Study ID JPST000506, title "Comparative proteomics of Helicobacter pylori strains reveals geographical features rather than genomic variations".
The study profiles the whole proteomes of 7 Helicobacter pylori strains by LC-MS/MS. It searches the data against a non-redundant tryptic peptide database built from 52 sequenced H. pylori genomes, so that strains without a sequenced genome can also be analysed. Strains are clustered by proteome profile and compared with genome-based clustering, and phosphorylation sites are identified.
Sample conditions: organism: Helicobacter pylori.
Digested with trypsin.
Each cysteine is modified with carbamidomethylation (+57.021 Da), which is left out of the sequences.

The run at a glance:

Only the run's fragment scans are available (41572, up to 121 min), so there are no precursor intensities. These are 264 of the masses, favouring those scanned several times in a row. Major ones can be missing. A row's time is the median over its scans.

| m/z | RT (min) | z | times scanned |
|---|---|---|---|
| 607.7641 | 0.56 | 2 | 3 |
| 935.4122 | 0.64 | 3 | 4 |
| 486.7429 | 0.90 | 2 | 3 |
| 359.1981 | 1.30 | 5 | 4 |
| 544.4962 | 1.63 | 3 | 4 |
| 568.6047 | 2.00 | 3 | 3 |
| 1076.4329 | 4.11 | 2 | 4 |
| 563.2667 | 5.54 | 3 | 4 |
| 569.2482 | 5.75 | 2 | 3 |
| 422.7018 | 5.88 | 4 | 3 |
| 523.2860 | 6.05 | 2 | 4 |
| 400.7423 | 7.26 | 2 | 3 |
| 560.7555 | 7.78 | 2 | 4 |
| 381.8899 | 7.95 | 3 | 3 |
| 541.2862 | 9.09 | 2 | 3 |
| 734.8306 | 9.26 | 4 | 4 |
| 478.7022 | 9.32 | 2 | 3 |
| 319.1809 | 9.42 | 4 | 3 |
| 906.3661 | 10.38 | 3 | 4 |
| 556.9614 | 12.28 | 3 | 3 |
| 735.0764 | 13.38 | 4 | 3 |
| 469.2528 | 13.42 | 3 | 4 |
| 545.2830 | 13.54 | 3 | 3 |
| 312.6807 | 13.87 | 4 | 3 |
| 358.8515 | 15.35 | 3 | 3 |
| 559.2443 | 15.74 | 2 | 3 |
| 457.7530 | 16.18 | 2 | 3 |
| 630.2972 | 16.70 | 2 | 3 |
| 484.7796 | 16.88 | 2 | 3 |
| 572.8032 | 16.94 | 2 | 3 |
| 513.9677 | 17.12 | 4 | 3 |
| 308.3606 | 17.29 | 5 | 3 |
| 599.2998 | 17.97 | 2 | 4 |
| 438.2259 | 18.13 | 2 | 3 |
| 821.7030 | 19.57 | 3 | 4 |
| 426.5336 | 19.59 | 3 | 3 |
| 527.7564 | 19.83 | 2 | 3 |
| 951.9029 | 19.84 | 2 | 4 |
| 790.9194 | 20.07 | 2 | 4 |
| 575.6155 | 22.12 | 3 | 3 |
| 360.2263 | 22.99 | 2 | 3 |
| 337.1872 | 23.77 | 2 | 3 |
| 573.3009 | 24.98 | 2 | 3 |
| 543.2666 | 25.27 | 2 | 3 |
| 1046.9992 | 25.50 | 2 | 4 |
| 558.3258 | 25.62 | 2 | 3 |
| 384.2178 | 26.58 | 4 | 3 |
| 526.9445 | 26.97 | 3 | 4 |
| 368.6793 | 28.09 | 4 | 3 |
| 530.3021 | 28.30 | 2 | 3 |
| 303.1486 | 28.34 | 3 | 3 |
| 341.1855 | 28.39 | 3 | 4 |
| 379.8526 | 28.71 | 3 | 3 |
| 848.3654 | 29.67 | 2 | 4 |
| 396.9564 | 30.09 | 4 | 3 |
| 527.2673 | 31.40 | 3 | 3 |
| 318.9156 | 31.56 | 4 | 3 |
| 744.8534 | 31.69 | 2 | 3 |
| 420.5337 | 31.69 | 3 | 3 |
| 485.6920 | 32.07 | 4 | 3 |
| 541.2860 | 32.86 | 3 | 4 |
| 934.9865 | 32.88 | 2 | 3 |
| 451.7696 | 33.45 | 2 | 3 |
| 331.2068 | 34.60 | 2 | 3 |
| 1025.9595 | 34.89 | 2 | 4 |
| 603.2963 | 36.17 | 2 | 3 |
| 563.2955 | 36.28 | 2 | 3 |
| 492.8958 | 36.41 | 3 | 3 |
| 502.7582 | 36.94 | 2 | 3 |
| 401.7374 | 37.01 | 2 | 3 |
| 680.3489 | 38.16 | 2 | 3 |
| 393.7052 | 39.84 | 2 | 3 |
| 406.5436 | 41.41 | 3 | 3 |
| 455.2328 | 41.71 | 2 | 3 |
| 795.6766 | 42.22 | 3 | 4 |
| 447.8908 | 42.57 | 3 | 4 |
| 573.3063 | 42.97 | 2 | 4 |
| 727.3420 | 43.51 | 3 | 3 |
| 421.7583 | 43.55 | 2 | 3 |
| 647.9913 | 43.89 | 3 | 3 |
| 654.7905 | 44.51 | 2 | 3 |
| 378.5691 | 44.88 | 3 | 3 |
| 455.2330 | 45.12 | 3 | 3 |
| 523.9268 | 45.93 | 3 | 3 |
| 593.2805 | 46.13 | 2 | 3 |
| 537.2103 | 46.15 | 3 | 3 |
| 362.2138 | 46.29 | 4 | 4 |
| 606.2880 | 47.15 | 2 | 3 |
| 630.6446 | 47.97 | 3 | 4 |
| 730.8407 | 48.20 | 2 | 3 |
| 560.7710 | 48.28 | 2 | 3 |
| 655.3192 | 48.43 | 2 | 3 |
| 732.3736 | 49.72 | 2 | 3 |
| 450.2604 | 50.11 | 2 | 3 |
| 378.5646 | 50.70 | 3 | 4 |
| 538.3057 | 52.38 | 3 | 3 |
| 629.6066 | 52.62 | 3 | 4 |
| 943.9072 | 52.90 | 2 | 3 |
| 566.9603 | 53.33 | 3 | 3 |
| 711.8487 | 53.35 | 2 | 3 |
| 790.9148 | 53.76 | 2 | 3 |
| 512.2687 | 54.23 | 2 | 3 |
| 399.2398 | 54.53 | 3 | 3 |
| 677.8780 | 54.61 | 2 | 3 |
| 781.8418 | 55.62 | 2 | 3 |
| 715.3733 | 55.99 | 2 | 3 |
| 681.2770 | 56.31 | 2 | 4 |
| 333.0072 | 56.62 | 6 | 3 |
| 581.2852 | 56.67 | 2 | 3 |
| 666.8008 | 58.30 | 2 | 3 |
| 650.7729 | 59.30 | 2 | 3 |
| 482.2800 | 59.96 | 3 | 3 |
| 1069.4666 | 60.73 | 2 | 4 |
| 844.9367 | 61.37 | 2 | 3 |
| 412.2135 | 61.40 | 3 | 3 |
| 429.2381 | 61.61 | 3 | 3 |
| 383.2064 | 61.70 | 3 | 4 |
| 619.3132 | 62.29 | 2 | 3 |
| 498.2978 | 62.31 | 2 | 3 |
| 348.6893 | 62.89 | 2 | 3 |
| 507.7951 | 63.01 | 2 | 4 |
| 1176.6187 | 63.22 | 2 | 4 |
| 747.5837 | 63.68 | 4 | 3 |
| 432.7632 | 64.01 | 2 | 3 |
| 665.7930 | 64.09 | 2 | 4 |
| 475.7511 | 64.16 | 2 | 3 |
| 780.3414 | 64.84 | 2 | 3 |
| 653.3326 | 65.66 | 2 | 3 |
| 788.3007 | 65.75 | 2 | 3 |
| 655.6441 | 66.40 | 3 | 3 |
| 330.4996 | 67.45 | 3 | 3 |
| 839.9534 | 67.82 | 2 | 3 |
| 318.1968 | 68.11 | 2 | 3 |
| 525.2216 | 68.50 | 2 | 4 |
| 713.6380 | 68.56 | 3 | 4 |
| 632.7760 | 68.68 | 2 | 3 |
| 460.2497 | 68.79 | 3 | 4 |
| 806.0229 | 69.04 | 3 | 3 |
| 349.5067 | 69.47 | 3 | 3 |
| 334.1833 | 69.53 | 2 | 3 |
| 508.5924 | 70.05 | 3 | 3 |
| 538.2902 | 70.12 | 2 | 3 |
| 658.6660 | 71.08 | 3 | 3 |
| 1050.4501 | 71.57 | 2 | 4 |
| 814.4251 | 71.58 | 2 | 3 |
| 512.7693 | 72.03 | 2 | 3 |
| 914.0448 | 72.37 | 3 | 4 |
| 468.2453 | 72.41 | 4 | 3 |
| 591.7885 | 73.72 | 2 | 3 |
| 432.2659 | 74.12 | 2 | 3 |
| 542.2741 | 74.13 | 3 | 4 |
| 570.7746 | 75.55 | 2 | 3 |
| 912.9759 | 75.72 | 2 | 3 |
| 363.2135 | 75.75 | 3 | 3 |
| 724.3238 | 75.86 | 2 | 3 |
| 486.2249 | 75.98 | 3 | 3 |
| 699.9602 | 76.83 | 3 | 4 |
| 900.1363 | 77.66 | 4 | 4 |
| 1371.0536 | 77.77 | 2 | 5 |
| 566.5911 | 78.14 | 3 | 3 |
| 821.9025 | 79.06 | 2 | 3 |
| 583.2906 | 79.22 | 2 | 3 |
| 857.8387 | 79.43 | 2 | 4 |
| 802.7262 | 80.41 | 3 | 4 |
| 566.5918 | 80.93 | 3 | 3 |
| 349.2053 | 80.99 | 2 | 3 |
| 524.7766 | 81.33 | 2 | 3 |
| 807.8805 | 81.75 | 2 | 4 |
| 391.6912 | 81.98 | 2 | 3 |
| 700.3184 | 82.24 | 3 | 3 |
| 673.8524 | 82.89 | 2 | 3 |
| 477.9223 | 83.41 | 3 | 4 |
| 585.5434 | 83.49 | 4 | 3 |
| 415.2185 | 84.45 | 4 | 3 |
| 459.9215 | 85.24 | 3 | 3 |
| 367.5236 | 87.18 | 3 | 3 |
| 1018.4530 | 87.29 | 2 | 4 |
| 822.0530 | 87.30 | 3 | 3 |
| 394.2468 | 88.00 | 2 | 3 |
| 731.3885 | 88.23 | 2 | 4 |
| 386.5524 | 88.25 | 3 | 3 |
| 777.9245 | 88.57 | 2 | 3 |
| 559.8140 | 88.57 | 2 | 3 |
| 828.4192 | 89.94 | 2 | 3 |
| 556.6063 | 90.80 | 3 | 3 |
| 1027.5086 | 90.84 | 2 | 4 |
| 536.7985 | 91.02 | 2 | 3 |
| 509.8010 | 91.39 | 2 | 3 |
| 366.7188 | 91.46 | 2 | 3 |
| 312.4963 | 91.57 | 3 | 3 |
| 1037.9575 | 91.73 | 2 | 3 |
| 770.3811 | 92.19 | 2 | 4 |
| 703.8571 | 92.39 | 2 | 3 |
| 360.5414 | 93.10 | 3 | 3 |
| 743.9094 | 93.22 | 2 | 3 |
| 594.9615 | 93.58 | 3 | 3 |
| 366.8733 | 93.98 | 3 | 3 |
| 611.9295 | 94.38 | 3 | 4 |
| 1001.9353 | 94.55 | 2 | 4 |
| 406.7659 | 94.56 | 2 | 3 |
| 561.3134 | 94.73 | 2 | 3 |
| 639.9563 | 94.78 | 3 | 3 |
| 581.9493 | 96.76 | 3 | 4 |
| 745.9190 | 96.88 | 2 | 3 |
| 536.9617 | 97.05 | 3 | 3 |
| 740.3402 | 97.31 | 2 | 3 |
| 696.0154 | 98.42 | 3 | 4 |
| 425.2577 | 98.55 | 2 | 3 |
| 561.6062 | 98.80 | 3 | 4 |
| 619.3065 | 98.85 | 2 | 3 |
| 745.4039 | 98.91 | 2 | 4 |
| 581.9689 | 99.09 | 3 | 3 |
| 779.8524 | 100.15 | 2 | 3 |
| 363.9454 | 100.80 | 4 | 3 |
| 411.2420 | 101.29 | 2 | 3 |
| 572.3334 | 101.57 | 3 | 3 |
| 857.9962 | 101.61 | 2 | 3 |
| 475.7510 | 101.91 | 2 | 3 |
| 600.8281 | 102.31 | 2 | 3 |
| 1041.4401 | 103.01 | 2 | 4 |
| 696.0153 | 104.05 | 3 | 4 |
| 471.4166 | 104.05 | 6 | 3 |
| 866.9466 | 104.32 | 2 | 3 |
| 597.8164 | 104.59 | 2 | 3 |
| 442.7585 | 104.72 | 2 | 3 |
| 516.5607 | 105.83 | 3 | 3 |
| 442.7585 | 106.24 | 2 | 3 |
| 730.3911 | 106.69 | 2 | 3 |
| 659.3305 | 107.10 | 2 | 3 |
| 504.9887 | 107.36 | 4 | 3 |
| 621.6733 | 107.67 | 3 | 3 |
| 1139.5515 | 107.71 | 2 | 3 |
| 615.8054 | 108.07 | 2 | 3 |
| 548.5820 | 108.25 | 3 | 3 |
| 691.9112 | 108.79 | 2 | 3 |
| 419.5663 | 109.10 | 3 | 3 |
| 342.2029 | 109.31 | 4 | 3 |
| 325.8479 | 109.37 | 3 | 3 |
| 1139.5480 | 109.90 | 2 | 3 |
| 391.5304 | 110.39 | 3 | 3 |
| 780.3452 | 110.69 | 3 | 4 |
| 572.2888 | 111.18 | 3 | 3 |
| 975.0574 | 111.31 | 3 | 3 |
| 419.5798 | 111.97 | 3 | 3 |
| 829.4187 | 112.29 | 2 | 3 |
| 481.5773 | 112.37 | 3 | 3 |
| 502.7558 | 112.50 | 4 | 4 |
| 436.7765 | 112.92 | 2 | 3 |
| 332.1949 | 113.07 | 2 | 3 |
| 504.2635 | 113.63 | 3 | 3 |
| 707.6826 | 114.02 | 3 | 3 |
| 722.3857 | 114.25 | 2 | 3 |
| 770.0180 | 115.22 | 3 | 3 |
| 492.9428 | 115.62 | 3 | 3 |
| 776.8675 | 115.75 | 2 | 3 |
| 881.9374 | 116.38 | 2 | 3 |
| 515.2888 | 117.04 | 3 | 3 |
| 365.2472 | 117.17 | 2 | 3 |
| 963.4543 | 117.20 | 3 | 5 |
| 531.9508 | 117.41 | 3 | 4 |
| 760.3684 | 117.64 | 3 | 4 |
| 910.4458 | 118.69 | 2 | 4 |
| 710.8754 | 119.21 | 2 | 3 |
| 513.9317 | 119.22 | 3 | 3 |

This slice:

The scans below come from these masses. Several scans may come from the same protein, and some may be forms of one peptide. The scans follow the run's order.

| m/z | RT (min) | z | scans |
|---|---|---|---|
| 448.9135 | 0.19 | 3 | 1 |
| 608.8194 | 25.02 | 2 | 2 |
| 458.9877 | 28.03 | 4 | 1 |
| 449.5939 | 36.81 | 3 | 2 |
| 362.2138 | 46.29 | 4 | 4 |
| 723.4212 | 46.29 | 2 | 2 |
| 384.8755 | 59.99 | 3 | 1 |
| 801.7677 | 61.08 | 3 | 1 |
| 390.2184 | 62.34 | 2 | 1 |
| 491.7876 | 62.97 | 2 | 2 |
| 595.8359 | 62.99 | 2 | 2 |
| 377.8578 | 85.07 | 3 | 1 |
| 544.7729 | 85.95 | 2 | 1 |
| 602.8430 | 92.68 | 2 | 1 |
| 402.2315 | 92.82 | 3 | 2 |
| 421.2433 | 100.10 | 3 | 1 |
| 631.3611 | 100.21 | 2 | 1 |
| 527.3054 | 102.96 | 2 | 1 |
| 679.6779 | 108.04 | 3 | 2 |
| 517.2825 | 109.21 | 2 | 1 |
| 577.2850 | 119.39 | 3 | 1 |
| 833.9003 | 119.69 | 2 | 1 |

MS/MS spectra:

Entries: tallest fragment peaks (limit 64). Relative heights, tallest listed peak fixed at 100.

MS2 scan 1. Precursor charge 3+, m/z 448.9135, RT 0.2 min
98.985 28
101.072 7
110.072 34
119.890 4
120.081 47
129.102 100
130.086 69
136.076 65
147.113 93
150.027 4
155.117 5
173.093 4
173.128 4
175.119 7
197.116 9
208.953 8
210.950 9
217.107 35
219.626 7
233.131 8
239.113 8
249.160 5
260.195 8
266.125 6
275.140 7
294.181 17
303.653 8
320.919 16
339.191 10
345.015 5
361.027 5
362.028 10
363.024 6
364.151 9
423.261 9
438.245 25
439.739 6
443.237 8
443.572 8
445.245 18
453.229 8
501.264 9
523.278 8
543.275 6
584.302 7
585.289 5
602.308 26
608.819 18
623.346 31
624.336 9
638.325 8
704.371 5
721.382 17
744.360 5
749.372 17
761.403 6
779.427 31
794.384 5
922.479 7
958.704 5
What it could be:
1. KATHQGVAEYLK (confidence 0.99)
From: Alkyl hydroperoxide reductase C (ahpC, P21762)
Annotation: 147.113 y1, 260.195 y2, 423.261 y3, 623.346 y5, 779.427 y7, 608.819 y11++, 438.245 b4, 219.626 b4++, 922.479 b9, 543.275 b10++, 129.102 y1-H2O, 130.086 y1-NH3, 445.245 y8-H2O++, 275.140 b5-NH3++, 303.653 b6-NH3++, 453.229 b9-NH3++, 443.237 p-NH3+++, 173.093 int AT, 239.113 int TH, 266.125 int HQ, 364.151 int AEY, 101.072 Q immonium, 110.072 H immonium, 136.076 Y immonium, 443.572 p-NH3+++ M+1

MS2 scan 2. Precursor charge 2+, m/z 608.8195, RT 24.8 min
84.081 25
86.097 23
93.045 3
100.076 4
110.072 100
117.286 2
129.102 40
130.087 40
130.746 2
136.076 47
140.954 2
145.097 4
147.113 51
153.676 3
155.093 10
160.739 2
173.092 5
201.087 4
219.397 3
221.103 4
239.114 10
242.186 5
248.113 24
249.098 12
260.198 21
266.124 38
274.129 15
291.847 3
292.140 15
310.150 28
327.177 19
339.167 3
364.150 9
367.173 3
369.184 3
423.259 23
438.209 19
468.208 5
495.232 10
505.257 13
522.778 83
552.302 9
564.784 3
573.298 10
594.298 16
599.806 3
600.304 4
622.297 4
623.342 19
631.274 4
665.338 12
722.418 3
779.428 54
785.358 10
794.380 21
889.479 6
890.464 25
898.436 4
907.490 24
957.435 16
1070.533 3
Relative to scan 1, the neutral mass is about 128.09 Da lighter. The peaks in common include that scan's y1, y2, y3, y5 and y7. Shifted by that mass: scan 1's b4 to 310.150 (b3 here), b9 to 794.380 (b8 here).
What it could be:
1. ATHQGVAEYLK (confidence 0.99)
From: Alkyl hydroperoxide reductase C (ahpC, P21762)
Annotation: 147.113 y1, 260.198 y2, 423.259 y3, 552.302 y4, 623.342 y5, 722.418 y6, 779.428 y7, 907.490 y8, 522.778 y9++, 573.298 y10++, 173.092 b2, 310.150 b3, 438.209 b4, 495.232 b5, 594.298 b6, 665.338 b7, 794.380 b8, 957.435 b9, 1070.533 b10, 129.102 y1-H2O, 130.087 y1-NH3, 242.186 y2-H2O, 889.479 y8-H2O, 890.464 y8-NH3, 564.784 y10-NH3++, 292.140 b3-H2O, 239.114 b5-H2O++, 145.097 a2, 599.806 p-H2O++, 600.304 p-NH3++, 201.087 int AE, 266.124 int HQ, 364.150 int AEY, 367.173 int THQ, 84.081 K-NH3 immonium, 86.097 L/I immonium, 110.072 H immonium, 136.076 Y immonium

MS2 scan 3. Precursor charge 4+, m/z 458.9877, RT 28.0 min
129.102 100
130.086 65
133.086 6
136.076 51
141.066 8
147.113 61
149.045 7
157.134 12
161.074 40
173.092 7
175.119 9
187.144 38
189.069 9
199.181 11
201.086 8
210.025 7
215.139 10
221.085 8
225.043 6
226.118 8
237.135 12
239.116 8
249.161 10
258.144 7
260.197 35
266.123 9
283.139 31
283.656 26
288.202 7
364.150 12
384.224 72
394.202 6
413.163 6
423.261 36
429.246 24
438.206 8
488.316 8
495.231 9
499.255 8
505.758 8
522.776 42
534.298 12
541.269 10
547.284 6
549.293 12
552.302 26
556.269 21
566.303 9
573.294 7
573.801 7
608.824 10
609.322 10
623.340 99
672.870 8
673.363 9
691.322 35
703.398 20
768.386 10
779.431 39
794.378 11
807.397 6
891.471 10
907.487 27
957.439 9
Against scan 1, this peptide measures about 488.20 Da heavier. Shared peaks include that scan's y1, y2, y3, y5, y7 and y11++.
What it could be:
1. GDKGMKATHQGVAEYLK (confidence 0.99)
From: Alkyl hydroperoxide reductase C (ahpC, P21762)
Annotation: 147.113 y1, 260.197 y2, 423.261 y3, 552.302 y4, 623.340 y5, 779.431 y7, 907.487 y8, 522.776 y9++, 608.824 y11++, 672.870 y12++, 556.269 b11++, 129.102 y1-H2O, 130.086 y1-NH3, 534.298 y4-H2O, 283.139 b3-H2O, 161.074 int GM-CO, 173.092 int AT, 189.069 int GM, 201.086 int AE, 239.116 int TH, 266.123 int HQ, 364.150 int AEY, 136.076 Y immonium, 609.322 y11++ M+1

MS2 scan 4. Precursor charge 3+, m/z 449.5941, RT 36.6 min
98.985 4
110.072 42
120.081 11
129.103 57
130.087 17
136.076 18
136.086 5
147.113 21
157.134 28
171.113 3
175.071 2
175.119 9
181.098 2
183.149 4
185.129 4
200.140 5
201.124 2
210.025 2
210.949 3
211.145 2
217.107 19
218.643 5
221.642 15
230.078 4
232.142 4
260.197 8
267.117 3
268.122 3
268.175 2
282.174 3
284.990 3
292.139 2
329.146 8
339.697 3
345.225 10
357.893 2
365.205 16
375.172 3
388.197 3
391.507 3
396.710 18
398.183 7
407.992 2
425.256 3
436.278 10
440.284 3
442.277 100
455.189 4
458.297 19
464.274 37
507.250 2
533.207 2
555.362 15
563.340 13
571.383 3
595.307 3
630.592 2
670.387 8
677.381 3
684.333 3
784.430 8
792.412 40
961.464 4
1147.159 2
What it could be:
1. RHAVVNDLPLGR (confidence 0.99)
From: a variant or close relative of Alkyl hydroperoxide reductase C (ahpC, P21762)
Annotation: 175.119 y1, 232.142 y2, 345.225 y3, 442.277 y4, 221.642 y4++, 555.362 y5, 670.387 y6, 784.430 y7, 365.205 b3, 464.274 b4, 563.340 b5, 282.174 b5++, 677.381 b6, 792.412 b7, 396.710 b7++, 388.197 b7-NH3++, 436.278 a4, 171.113 int AV, 183.149 int LP-CO, 211.145 int LP, 230.078 int ND, 329.146 int VND, 110.072 H immonium

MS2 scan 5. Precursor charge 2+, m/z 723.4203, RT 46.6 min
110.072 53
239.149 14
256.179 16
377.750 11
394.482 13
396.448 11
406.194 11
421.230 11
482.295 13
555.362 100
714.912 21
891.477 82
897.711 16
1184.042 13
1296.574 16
What it could be:
1. VRHAVVNDLPLGR (confidence 0.60)
2. something unlisted (confidence 0.40)
From: a variant or close relative of Alkyl hydroperoxide reductase C (ahpC, P21762), if the peptide is right
Annotation: 555.362 y5, 256.179 b2, 891.477 b8, 239.149 b2-NH3, 714.912 p-NH3++, 110.072 H immonium

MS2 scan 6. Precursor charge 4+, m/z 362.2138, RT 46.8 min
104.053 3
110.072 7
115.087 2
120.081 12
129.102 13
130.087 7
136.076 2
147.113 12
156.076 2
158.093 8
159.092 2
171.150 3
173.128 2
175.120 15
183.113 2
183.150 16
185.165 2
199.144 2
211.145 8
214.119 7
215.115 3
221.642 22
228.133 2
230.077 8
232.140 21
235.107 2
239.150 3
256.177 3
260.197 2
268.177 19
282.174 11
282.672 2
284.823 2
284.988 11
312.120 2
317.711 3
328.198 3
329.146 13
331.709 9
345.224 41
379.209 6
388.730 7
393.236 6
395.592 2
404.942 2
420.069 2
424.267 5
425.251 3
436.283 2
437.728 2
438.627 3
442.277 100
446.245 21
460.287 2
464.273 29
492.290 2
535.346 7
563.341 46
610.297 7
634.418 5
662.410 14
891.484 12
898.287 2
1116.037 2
Against scan 4, this peptide measures about 99.07 Da heavier. Shared peaks include that scan's y1, y2, y3, y4 and y4++. Shifted by that mass, divided by the ion's charge: that scan's b3 to 464.273 (b4 here), b4 to 563.341 (b5 here), b5 to 662.410 (b6 here), b5++ to 331.709 (b6++ here), b7 to 891.484 (b8 here).
What it could be:
1. VRHAVVNDLPLGR (confidence 0.99)
From: a variant or close relative of Alkyl hydroperoxide reductase C (ahpC, P21762)
Annotation: 175.120 y1, 232.140 y2, 345.224 y3, 442.277 y4, 221.642 y4++, 256.177 b2, 393.236 b3, 464.273 b4, 563.341 b5, 282.174 b5++, 662.410 b6, 331.709 b6++, 388.730 b7++, 891.484 b8, 446.245 b8++, 158.093 y1-NH3, 215.115 y2-NH3, 328.198 y3-NH3, 424.267 y4-H2O, 425.251 y4-NH3, 239.150 b2-NH3, 120.081 b2-NH3++, 437.728 b8-NH3++, 535.346 a5, 634.418 a6, 171.150 int VV-CO, 183.150 int LP-CO, 199.144 int VV, 211.145 int LP, 214.119 int VN, 230.077 int ND, 329.146 int VND, 110.072 H immonium

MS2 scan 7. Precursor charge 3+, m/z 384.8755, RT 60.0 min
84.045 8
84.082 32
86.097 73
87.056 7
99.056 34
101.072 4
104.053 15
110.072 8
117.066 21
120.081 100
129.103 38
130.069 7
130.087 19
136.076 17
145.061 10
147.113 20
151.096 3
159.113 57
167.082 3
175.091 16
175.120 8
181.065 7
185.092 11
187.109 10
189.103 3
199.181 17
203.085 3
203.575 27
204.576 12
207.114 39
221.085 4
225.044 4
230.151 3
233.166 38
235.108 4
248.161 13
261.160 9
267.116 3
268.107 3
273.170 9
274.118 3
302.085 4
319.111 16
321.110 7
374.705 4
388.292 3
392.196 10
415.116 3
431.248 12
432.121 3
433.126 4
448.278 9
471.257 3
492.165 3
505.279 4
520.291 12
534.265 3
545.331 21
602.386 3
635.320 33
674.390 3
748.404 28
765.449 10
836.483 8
What it could be:
1. GSFLIDKNMK (confidence 0.99)
From: a variant or close relative of Alkyl hydroperoxide reductase C (ahpC, P21762)
Annotation: 147.113 y1, 392.196 y3, 520.291 y4, 635.320 y5, 748.404 y6, 374.705 y6++, 431.248 y7++, 145.061 b2, 129.103 y1-H2O, 130.087 y1-NH3, 274.118 b3-H2O, 117.066 a2, 471.257 int IDKN, 84.082 K-NH3 immonium, 86.097 L/I immonium, 87.056 N immonium, 104.053 M immonium, 120.081 F immonium

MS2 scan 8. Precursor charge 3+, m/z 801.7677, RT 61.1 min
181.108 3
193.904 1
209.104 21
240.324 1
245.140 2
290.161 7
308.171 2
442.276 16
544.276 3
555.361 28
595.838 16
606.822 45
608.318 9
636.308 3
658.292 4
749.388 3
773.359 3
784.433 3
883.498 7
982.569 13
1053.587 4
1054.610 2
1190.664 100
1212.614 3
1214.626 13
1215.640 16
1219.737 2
What it could be: none found

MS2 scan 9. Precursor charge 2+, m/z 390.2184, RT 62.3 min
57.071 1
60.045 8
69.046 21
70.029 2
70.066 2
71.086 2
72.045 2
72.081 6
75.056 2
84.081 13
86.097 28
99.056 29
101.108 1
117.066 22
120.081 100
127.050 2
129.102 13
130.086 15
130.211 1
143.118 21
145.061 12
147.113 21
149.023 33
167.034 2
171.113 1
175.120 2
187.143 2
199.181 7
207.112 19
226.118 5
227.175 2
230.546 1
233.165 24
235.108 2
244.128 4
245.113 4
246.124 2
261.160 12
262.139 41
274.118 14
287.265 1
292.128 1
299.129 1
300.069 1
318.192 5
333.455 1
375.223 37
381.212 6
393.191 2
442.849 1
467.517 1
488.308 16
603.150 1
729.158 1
Relative to scan 7, the neutral mass is about 373.18 Da lighter. The peaks in common include scan 7's b2 and y1. Shifted by that mass: scan 7's y5 to 262.139 (y2 here), y6 to 375.223 (y3 here).
What it could be:
1. GSFLIDK (confidence 0.98)
From: a variant or close relative of Alkyl hydroperoxide reductase C (ahpC, P21762)
Annotation: 147.113 y1, 262.139 y2, 375.223 y3, 488.308 y4, 318.192 y5++, 145.061 b2, 292.128 b3, 129.102 y1-H2O, 130.086 y1-NH3, 244.128 y2-H2O, 245.113 y2-NH3, 127.050 b2-H2O, 274.118 b3-H2O, 117.066 a2, 381.212 p-H2O++, 199.181 int LI-CO, 207.112 int SF-CO, 227.175 int LI, 233.165 int FL-CO, 235.108 int SF, 261.160 int FL, 60.045 S immonium, 84.081 K-NH3 immonium, 86.097 L/I immonium, 101.108 K immonium, 120.081 F immonium

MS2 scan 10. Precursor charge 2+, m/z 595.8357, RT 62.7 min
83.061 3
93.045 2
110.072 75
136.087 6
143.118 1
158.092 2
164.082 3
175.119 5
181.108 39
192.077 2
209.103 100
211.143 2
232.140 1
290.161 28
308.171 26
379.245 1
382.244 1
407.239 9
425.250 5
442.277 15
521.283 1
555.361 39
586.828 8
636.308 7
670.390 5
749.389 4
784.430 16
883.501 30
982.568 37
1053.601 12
Against scan 4, this peptide measures about 156.10 Da lighter. Shared peaks include scan 4's y1, y2, y4, y5, y6 and y7. Shifted by that mass: that scan's b3 to 209.103 (b2 here), b4 to 308.171 (b3 here), b5 to 407.239 (b4 here), b6 to 521.283 (b5 here), b7 to 636.308 (b6 here).
What it could be:
1. HAVVNDLPLGR (confidence 0.99)
From: a variant or close relative of Alkyl hydroperoxide reductase C (ahpC, P21762)
Annotation: 175.119 y1, 232.140 y2, 442.277 y4, 555.361 y5, 670.390 y6, 784.430 y7, 883.501 y8, 982.568 y9, 1053.601 y10, 209.103 b2, 308.171 b3, 407.239 b4, 521.283 b5, 636.308 b6, 749.389 b7, 158.092 y1-NH3, 425.250 y4-NH3, 290.161 b3-H2O, 181.108 a2, 379.245 a4, 586.828 p-H2O++, 211.143 int LP, 110.072 H immonium

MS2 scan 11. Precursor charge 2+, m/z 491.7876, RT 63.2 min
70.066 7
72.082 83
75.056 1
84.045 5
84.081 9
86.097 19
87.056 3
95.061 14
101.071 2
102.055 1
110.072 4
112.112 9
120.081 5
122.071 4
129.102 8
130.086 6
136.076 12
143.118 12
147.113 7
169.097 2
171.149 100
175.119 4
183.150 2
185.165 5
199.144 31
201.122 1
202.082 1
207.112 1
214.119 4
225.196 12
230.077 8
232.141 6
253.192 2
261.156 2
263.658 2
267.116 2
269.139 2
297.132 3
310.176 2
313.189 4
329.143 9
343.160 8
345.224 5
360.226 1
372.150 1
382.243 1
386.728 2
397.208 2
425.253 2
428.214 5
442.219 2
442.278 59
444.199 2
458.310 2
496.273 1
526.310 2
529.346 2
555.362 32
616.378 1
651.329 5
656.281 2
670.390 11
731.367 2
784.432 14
Against scan 10, this peptide measures about 208.10 Da lighter. Recurring here: that scan's y1, y2, y4, y5, y6 and y7. Moved by the same mass: scan 10's b4 to 199.144 (b2 here), b5 to 313.189 (b3 here), b6 to 428.214 (b4 here).
What it could be:
1. VVNDLPLGR (confidence 0.99)
From: a variant or close relative of Alkyl hydroperoxide reductase C (ahpC, P21762)
Annotation: 175.119 y1, 232.141 y2, 345.224 y3, 442.278 y4, 555.362 y5, 670.390 y6, 784.432 y7, 199.144 b2, 313.189 b3, 428.214 b4, 425.253 y4-NH3, 171.149 a2, 202.082 int ND-CO, 214.119 int VN, 230.077 int ND, 329.143 int VND, 343.160 int NDL, 70.066 P immonium, 72.082 V immonium, 86.097 L/I immonium, 87.056 N immonium

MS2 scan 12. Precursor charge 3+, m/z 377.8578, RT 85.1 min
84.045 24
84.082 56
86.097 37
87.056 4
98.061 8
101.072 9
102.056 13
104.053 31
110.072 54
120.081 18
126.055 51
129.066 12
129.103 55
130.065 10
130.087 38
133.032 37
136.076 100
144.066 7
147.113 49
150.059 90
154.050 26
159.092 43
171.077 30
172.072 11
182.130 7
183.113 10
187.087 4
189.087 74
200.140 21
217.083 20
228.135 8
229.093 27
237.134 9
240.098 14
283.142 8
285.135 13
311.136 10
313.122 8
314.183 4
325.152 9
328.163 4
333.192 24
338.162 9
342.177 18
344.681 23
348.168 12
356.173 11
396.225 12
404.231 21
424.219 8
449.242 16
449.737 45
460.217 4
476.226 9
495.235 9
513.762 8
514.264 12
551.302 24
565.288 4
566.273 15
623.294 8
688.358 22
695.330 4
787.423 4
What it could be:
1. SEQVHFAWK (confidence 0.99)
From: Alkyl hydroperoxide reductase C (ahpC, P21762)
Annotation: 147.113 y1, 333.192 y2, 404.231 y3, 551.302 y4, 688.358 y5, 344.681 y5++, 787.423 y6, 217.083 b2, 129.103 y1-H2O, 130.087 y1-NH3, 449.737 y7-NH3++, 513.762 y8-H2O++, 189.087 a2, 356.173 int HFA, 84.045 E-H2O immonium, 84.082 K-NH3 immonium, 101.072 Q immonium, 102.056 E immonium, 110.072 H immonium, 120.081 F immonium, 159.092 W immonium

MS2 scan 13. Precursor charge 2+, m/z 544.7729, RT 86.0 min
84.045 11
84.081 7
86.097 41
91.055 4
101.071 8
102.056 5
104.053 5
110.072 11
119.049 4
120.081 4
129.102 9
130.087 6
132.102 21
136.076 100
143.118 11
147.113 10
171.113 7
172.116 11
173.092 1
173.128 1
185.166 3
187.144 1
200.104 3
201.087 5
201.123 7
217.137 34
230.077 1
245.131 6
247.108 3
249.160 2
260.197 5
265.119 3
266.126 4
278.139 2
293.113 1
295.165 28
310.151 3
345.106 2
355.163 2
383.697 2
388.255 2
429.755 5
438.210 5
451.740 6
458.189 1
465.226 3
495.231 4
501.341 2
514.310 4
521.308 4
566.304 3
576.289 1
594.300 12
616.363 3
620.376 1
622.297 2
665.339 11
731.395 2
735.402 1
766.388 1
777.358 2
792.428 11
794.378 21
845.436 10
Against scan 2, this peptide measures about 128.09 Da lighter. Shared peaks include scan 2's b2, b3, b4, b5, b6, b7 and b8. Shifted by that mass: scan 2's y2 to 132.102 (y1 here), y3 to 295.165 (y2 here).
What it could be:
1. ATHQGVAEYL (confidence 0.99)
From: Alkyl hydroperoxide reductase C (ahpC, P21762)
Annotation: 132.102 y1, 295.165 y2, 173.092 b2, 310.151 b3, 438.210 b4, 495.231 b5, 594.300 b6, 665.339 b7, 794.378 b8, 576.289 b6-H2O, 777.358 b8-NH3, 566.304 a6, 766.388 a8, 143.118 int VA-CO, 171.113 int VA, 201.087 int AE, 265.119 int EY-CO, 266.126 int HQ, 293.113 int EY, 84.045 E-H2O immonium, 86.097 L/I immonium, 101.071 Q immonium, 102.056 E immonium, 110.072 H immonium, 136.076 Y immonium

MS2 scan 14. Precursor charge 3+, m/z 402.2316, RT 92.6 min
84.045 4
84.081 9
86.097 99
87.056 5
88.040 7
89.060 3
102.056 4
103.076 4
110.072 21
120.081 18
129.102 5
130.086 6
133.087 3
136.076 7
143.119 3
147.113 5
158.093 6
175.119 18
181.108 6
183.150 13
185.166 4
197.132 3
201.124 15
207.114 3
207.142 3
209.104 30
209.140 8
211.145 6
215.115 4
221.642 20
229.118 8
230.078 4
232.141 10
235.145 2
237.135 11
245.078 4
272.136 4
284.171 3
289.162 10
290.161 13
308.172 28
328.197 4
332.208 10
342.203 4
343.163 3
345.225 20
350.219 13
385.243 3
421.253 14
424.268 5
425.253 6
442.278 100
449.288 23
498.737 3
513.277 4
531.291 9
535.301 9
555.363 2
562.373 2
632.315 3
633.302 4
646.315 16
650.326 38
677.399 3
What it could be:
1. HAVINDLPLGR (confidence 0.99)
From: Alkyl hydroperoxide reductase C (ahpC, P21762)
Annotation: 175.119 y1, 232.141 y2, 345.225 y3, 442.278 y4, 221.642 y4++, 555.363 y5, 209.104 b2, 308.172 b3, 421.253 b4, 535.301 b5, 650.326 b6, 158.093 y1-NH3, 215.115 y2-NH3, 328.197 y3-NH3, 424.268 y4-H2O, 425.253 y4-NH3, 290.161 b3-H2O, 632.315 b6-H2O, 633.302 b6-NH3, 181.108 a2, 183.150 int LP-CO, 201.124 int DL-CO, 211.145 int LP, 229.118 int DL, 230.078 int ND, 343.163 int IND, 86.097 L/I immonium, 87.056 N immonium, 88.040 D immonium, 110.072 H immonium

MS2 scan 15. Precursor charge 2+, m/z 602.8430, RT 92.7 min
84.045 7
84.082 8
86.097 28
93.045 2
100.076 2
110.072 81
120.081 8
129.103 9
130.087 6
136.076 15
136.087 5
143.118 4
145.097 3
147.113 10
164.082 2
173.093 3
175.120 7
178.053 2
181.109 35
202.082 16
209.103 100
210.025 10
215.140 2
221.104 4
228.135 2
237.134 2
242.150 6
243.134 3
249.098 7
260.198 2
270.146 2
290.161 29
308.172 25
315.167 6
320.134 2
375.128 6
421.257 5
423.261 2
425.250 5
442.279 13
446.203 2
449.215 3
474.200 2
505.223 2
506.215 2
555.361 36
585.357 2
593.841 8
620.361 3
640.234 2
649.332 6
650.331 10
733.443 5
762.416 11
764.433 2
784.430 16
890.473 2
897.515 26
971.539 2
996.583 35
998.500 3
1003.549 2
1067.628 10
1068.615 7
Same neutral mass as scan 14, at another charge and at about the same time. Recurring here: that scan's b2, b3, b4, b6, y1, y4 and y5.
What it could be:
1. HAVINDLPLGR (confidence 0.99)
From: Alkyl hydroperoxide reductase C (ahpC, P21762)
Annotation: 175.120 y1, 442.279 y4, 555.361 y5, 784.430 y7, 897.515 y8, 996.583 y9, 1067.628 y10, 209.103 b2, 308.172 b3, 421.257 b4, 650.331 b6, 425.250 y4-NH3, 290.161 b3-H2O, 181.109 a2, 593.841 p-H2O++, 228.135 int IN, 86.097 L/I immonium, 110.072 H immonium

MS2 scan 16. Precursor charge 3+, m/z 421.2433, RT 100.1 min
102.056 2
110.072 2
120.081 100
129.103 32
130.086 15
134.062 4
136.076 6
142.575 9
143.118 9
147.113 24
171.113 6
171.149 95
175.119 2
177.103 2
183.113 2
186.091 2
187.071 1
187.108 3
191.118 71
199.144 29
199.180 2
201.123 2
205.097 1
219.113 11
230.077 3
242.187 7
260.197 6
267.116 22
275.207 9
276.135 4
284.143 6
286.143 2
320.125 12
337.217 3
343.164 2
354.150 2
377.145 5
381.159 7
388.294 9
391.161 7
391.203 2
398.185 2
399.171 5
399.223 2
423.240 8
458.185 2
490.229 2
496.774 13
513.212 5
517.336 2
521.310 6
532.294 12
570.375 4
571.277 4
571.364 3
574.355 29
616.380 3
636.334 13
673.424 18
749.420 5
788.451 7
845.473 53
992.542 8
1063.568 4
What it could be:
1. VVAFGDVGELKK (confidence 0.99)
From: ABC transporter ATP-binding protein (AM496_04170, A0ABD4B5N0)
Annotation: 147.113 y1, 275.207 y2, 388.294 y3, 517.336 y4, 574.355 y5, 673.424 y6, 337.217 y6++, 788.451 y7, 845.473 y8, 423.240 y8++, 992.542 y9, 496.774 y9++, 532.294 y10++, 199.144 b2, 129.103 y1-H2O, 130.086 y1-NH3, 171.149 a2, 242.187 a3, 143.118 int VA-CO, 171.113 int VA, 177.103 int FG-CO, 187.071 int GE, 191.118 int AF-CO, 205.097 int FG, 219.113 int AF, 276.135 int AFG, 286.143 int VGE, 320.125 int FGD, 391.161 int AFGD, 399.223 int VGEL, 102.056 E immonium, 120.081 F immonium

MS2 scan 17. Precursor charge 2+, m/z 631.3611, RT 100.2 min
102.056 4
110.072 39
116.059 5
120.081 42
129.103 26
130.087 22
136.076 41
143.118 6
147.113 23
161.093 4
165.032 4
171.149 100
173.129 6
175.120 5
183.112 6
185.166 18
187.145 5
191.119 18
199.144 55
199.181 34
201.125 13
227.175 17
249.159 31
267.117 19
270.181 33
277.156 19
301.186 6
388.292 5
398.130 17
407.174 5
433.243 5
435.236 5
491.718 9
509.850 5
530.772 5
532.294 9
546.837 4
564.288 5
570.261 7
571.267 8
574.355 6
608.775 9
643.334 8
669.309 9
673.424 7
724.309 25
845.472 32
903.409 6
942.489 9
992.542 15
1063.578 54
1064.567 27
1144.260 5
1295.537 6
The same neutral mass as scan 16, in a different charge state and at about the same time. Recurring here: that scan's b2, y1, y3, y5, y6, y8, y9 and y10++.
What it could be:
1. VVAFGDVGELKK (confidence 0.99)
From: ABC transporter ATP-binding protein (AM496_04170, A0ABD4B5N0)
Annotation: 147.113 y1, 388.292 y3, 574.355 y5, 673.424 y6, 845.472 y8, 992.542 y9, 1063.578 y10, 532.294 y10++, 199.144 b2, 270.181 b3, 129.103 y1-H2O, 130.087 y1-NH3, 171.149 a2, 102.056 E immonium, 120.081 F immonium

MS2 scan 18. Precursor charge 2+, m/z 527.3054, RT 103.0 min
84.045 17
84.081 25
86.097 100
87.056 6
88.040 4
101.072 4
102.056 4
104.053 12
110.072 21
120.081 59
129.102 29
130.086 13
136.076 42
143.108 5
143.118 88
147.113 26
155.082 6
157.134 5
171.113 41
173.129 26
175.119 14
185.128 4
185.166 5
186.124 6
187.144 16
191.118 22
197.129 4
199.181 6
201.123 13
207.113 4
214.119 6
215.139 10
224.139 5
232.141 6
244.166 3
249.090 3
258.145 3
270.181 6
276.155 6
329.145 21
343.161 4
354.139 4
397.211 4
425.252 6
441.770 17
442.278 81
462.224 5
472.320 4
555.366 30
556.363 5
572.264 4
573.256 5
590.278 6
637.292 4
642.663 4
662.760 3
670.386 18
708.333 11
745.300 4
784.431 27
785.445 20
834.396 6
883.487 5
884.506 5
Compared with scan 11, this peptide measures about 71.04 Da heavier. Shared peaks include that scan's y1, y2, y4, y5, y6 and y7. Moved by the same mass: that scan's b2 to 270.181 (b3 here).
What it could be:
1. AVVNDLPLGR (confidence 0.99)
From: a variant or close relative of Alkyl hydroperoxide reductase C (ahpC, P21762)
Annotation: 175.119 y1, 232.141 y2, 442.278 y4, 555.366 y5, 670.386 y6, 784.431 y7, 171.113 b2, 270.181 b3, 425.252 y4-NH3, 143.118 a2, 186.124 int VN-CO, 214.119 int VN, 329.145 int VND, 343.161 int NDL, 86.097 L/I immonium, 87.056 N immonium, 88.040 D immonium

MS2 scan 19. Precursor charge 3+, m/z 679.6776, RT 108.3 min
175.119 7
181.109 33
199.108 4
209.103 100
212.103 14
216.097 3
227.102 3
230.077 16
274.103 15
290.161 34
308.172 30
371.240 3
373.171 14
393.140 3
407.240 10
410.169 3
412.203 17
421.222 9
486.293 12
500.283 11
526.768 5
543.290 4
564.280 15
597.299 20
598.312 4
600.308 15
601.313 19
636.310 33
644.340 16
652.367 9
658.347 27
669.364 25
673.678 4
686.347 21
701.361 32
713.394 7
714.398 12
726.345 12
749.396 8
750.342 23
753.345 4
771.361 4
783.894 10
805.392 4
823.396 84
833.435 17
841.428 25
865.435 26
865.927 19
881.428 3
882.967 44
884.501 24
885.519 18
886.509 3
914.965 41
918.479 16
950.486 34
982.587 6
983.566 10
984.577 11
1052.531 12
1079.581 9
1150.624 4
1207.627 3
Compared with scan 10, this peptide measures about 846.35 Da heavier. The peaks in common include that scan's b2, b3, b4, b6, b7 and y1.
What it could be:
1. HAVVNDLPLGRN[Deamidated]ADEM[Oxidation]LR (confidence 0.98)
From: a variant or close relative of Alkyl hydroperoxide reductase C (ahpC, P21762)
Annotation: 175.119 y1, 564.280 y4, 750.342 y6, 701.361 y12++, 865.435 y15++, 914.965 y16++, 950.486 y17++, 209.103 b2, 308.172 b3, 407.240 b4, 636.310 b6, 749.396 b7, 644.340 b12++, 371.240 y3-CH4SO, 500.283 y4-CH4SO, 686.347 y6-CH4SO, 669.364 y12-CH4SO++, 833.435 y15-CH4SO++, 882.967 y16-CH4SO++, 918.479 y17-CH4SO++, 290.161 b3-H2O, 181.109 a2, 658.347 p-CH4SO+++, 673.678 p-H2O+++, 230.077 int ND

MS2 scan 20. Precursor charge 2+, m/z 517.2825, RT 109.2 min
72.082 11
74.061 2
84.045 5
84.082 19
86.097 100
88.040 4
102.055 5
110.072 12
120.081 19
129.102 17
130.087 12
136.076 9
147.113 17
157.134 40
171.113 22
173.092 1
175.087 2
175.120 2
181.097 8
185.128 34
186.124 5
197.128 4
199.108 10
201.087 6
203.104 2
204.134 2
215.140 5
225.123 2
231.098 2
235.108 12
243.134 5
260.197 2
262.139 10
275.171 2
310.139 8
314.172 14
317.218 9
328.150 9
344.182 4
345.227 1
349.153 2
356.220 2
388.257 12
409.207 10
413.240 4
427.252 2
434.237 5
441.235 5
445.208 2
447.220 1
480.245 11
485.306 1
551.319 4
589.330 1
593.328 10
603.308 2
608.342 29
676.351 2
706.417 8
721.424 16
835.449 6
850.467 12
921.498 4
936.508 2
What it could be:
1. PTEIIAFDK (confidence 0.99)
From: Alkyl hydroperoxide reductase C (ahpC, P21762)
Annotation: 147.113 y1, 262.139 y2, 409.207 y3, 480.245 y4, 593.328 y5, 706.417 y6, 835.449 y7, 936.508 y8, 199.108 b2, 328.150 b3, 441.235 b4, 129.102 y1-H2O, 130.087 y1-NH3, 181.097 b2-H2O, 310.139 b3-H2O, 171.113 a2, 413.240 a4, 157.134 int IA-CO, 185.128 int IA, 203.104 int TE-CO, 215.140 int EI-CO, 225.123 int EI-H2O, 231.098 int TE, 243.134 int EI, 344.182 int TEI, 356.220 int EII, 427.252 int EIIA, 447.220 int IAFD, 74.061 T immonium, 84.045 E-H2O immonium, 84.082 K-NH3 immonium, 86.097 L/I immonium, 88.040 D immonium, 102.055 E immonium, 120.081 F immonium

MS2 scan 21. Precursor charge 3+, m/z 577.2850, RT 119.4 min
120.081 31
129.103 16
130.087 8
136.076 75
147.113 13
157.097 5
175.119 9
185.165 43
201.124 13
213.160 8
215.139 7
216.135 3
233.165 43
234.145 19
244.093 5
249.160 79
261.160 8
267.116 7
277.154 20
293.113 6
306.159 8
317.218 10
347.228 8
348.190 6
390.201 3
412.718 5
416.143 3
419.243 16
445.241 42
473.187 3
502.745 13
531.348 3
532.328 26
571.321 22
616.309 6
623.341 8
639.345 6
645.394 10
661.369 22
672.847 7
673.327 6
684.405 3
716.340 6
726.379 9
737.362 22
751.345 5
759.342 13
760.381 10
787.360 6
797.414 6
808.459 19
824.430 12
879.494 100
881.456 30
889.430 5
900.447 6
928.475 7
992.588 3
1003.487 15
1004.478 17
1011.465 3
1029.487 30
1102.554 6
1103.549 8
What it could be:
1. VLGNNEVDEHFELSK (confidence 0.99)
From: Alkyl hydroperoxide reductase C (ahpC, P21762)
Annotation: 147.113 y1, 234.145 y2, 347.228 y3, 623.341 y5, 889.430 y7, 1004.478 y8, 502.745 y8++, 1103.549 y9, 759.342 y13++, 213.160 b2, 726.379 b7, 129.103 y1-H2O, 130.087 y1-NH3, 216.135 y2-H2O, 185.165 a2, 390.201 int FEL, 473.187 int EVDE, 120.081 F immonium

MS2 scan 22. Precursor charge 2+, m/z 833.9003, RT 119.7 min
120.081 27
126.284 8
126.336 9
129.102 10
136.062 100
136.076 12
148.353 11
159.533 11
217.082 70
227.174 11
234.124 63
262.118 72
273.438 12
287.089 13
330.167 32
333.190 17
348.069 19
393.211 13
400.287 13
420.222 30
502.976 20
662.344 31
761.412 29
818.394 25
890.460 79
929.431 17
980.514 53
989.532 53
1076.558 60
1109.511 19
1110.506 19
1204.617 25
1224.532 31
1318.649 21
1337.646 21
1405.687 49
What it could be:
1. NFSNQSVEVEISGTR (confidence 0.90)
From: YigZ family protein (HGK51_07190, A0ABD7CEY5)
Annotation: 333.190 y3, 420.222 y4, 662.344 y6, 761.412 y7, 890.460 y8, 989.532 y9, 1076.558 y10, 1204.617 y11, 1318.649 y12, 1405.687 y13, 262.118 b2, 234.124 a2, 330.167 int EIS, 120.081 F immonium

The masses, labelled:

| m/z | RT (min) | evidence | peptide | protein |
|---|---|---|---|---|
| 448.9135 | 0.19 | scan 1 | KATHQGVAEYLK | ahpC |
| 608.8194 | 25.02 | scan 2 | ATHQGVAEYLK | ahpC |
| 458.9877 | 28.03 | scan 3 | GDKGMKATHQGVAEYLK | ahpC |
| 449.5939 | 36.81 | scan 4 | RHAVVNDLPLGR | a variant or close relative of ahpC |
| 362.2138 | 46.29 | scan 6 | VRHAVVNDLPLGR | a variant or close relative of ahpC |
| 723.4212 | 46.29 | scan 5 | VRHAVVNDLPLGR (uncertain) | a variant or close relative of ahpC, if the peptide is right |
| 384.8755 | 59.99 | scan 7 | GSFLIDKNMK | a variant or close relative of ahpC |
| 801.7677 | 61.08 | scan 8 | unlabelled | - |
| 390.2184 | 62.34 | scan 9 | GSFLIDK | a variant or close relative of ahpC |
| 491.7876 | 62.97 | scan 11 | VVNDLPLGR | a variant or close relative of ahpC |
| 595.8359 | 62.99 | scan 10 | HAVVNDLPLGR | a variant or close relative of ahpC |
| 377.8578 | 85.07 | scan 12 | SEQVHFAWK | ahpC |
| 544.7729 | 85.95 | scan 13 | ATHQGVAEYL | ahpC |
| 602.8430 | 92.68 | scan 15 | HAVINDLPLGR | ahpC |
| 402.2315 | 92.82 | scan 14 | HAVINDLPLGR | ahpC |
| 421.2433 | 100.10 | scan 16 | VVAFGDVGELKK | ABC transporter ATP-binding protein (A0ABD4B5N0) |
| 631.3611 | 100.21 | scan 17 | VVAFGDVGELKK | ABC transporter ATP-binding protein (A0ABD4B5N0) |
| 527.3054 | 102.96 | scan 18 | AVVNDLPLGR | a variant or close relative of ahpC |
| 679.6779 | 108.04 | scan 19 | HAVVNDLPLGRN[Deamidated]ADEM[Oxidation]LR | a variant or close relative of ahpC |
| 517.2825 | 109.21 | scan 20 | PTEIIAFDK | ahpC |
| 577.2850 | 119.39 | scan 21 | VLGNNEVDEHFELSK | ahpC |
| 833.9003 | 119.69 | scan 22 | NFSNQSVEVEISGTR | YigZ family protein (A0ABD7CEY5) |

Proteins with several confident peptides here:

- Scans 1, 2, 3, 4, 6, 7, 9, 10, 11, 12, 13, 14, 15, 18, 19, 20 and 21: 16 peptides of Alkyl hydroperoxide reductase C (ahpC, P21762) or of its close relatives. Scan 5 may belong here too.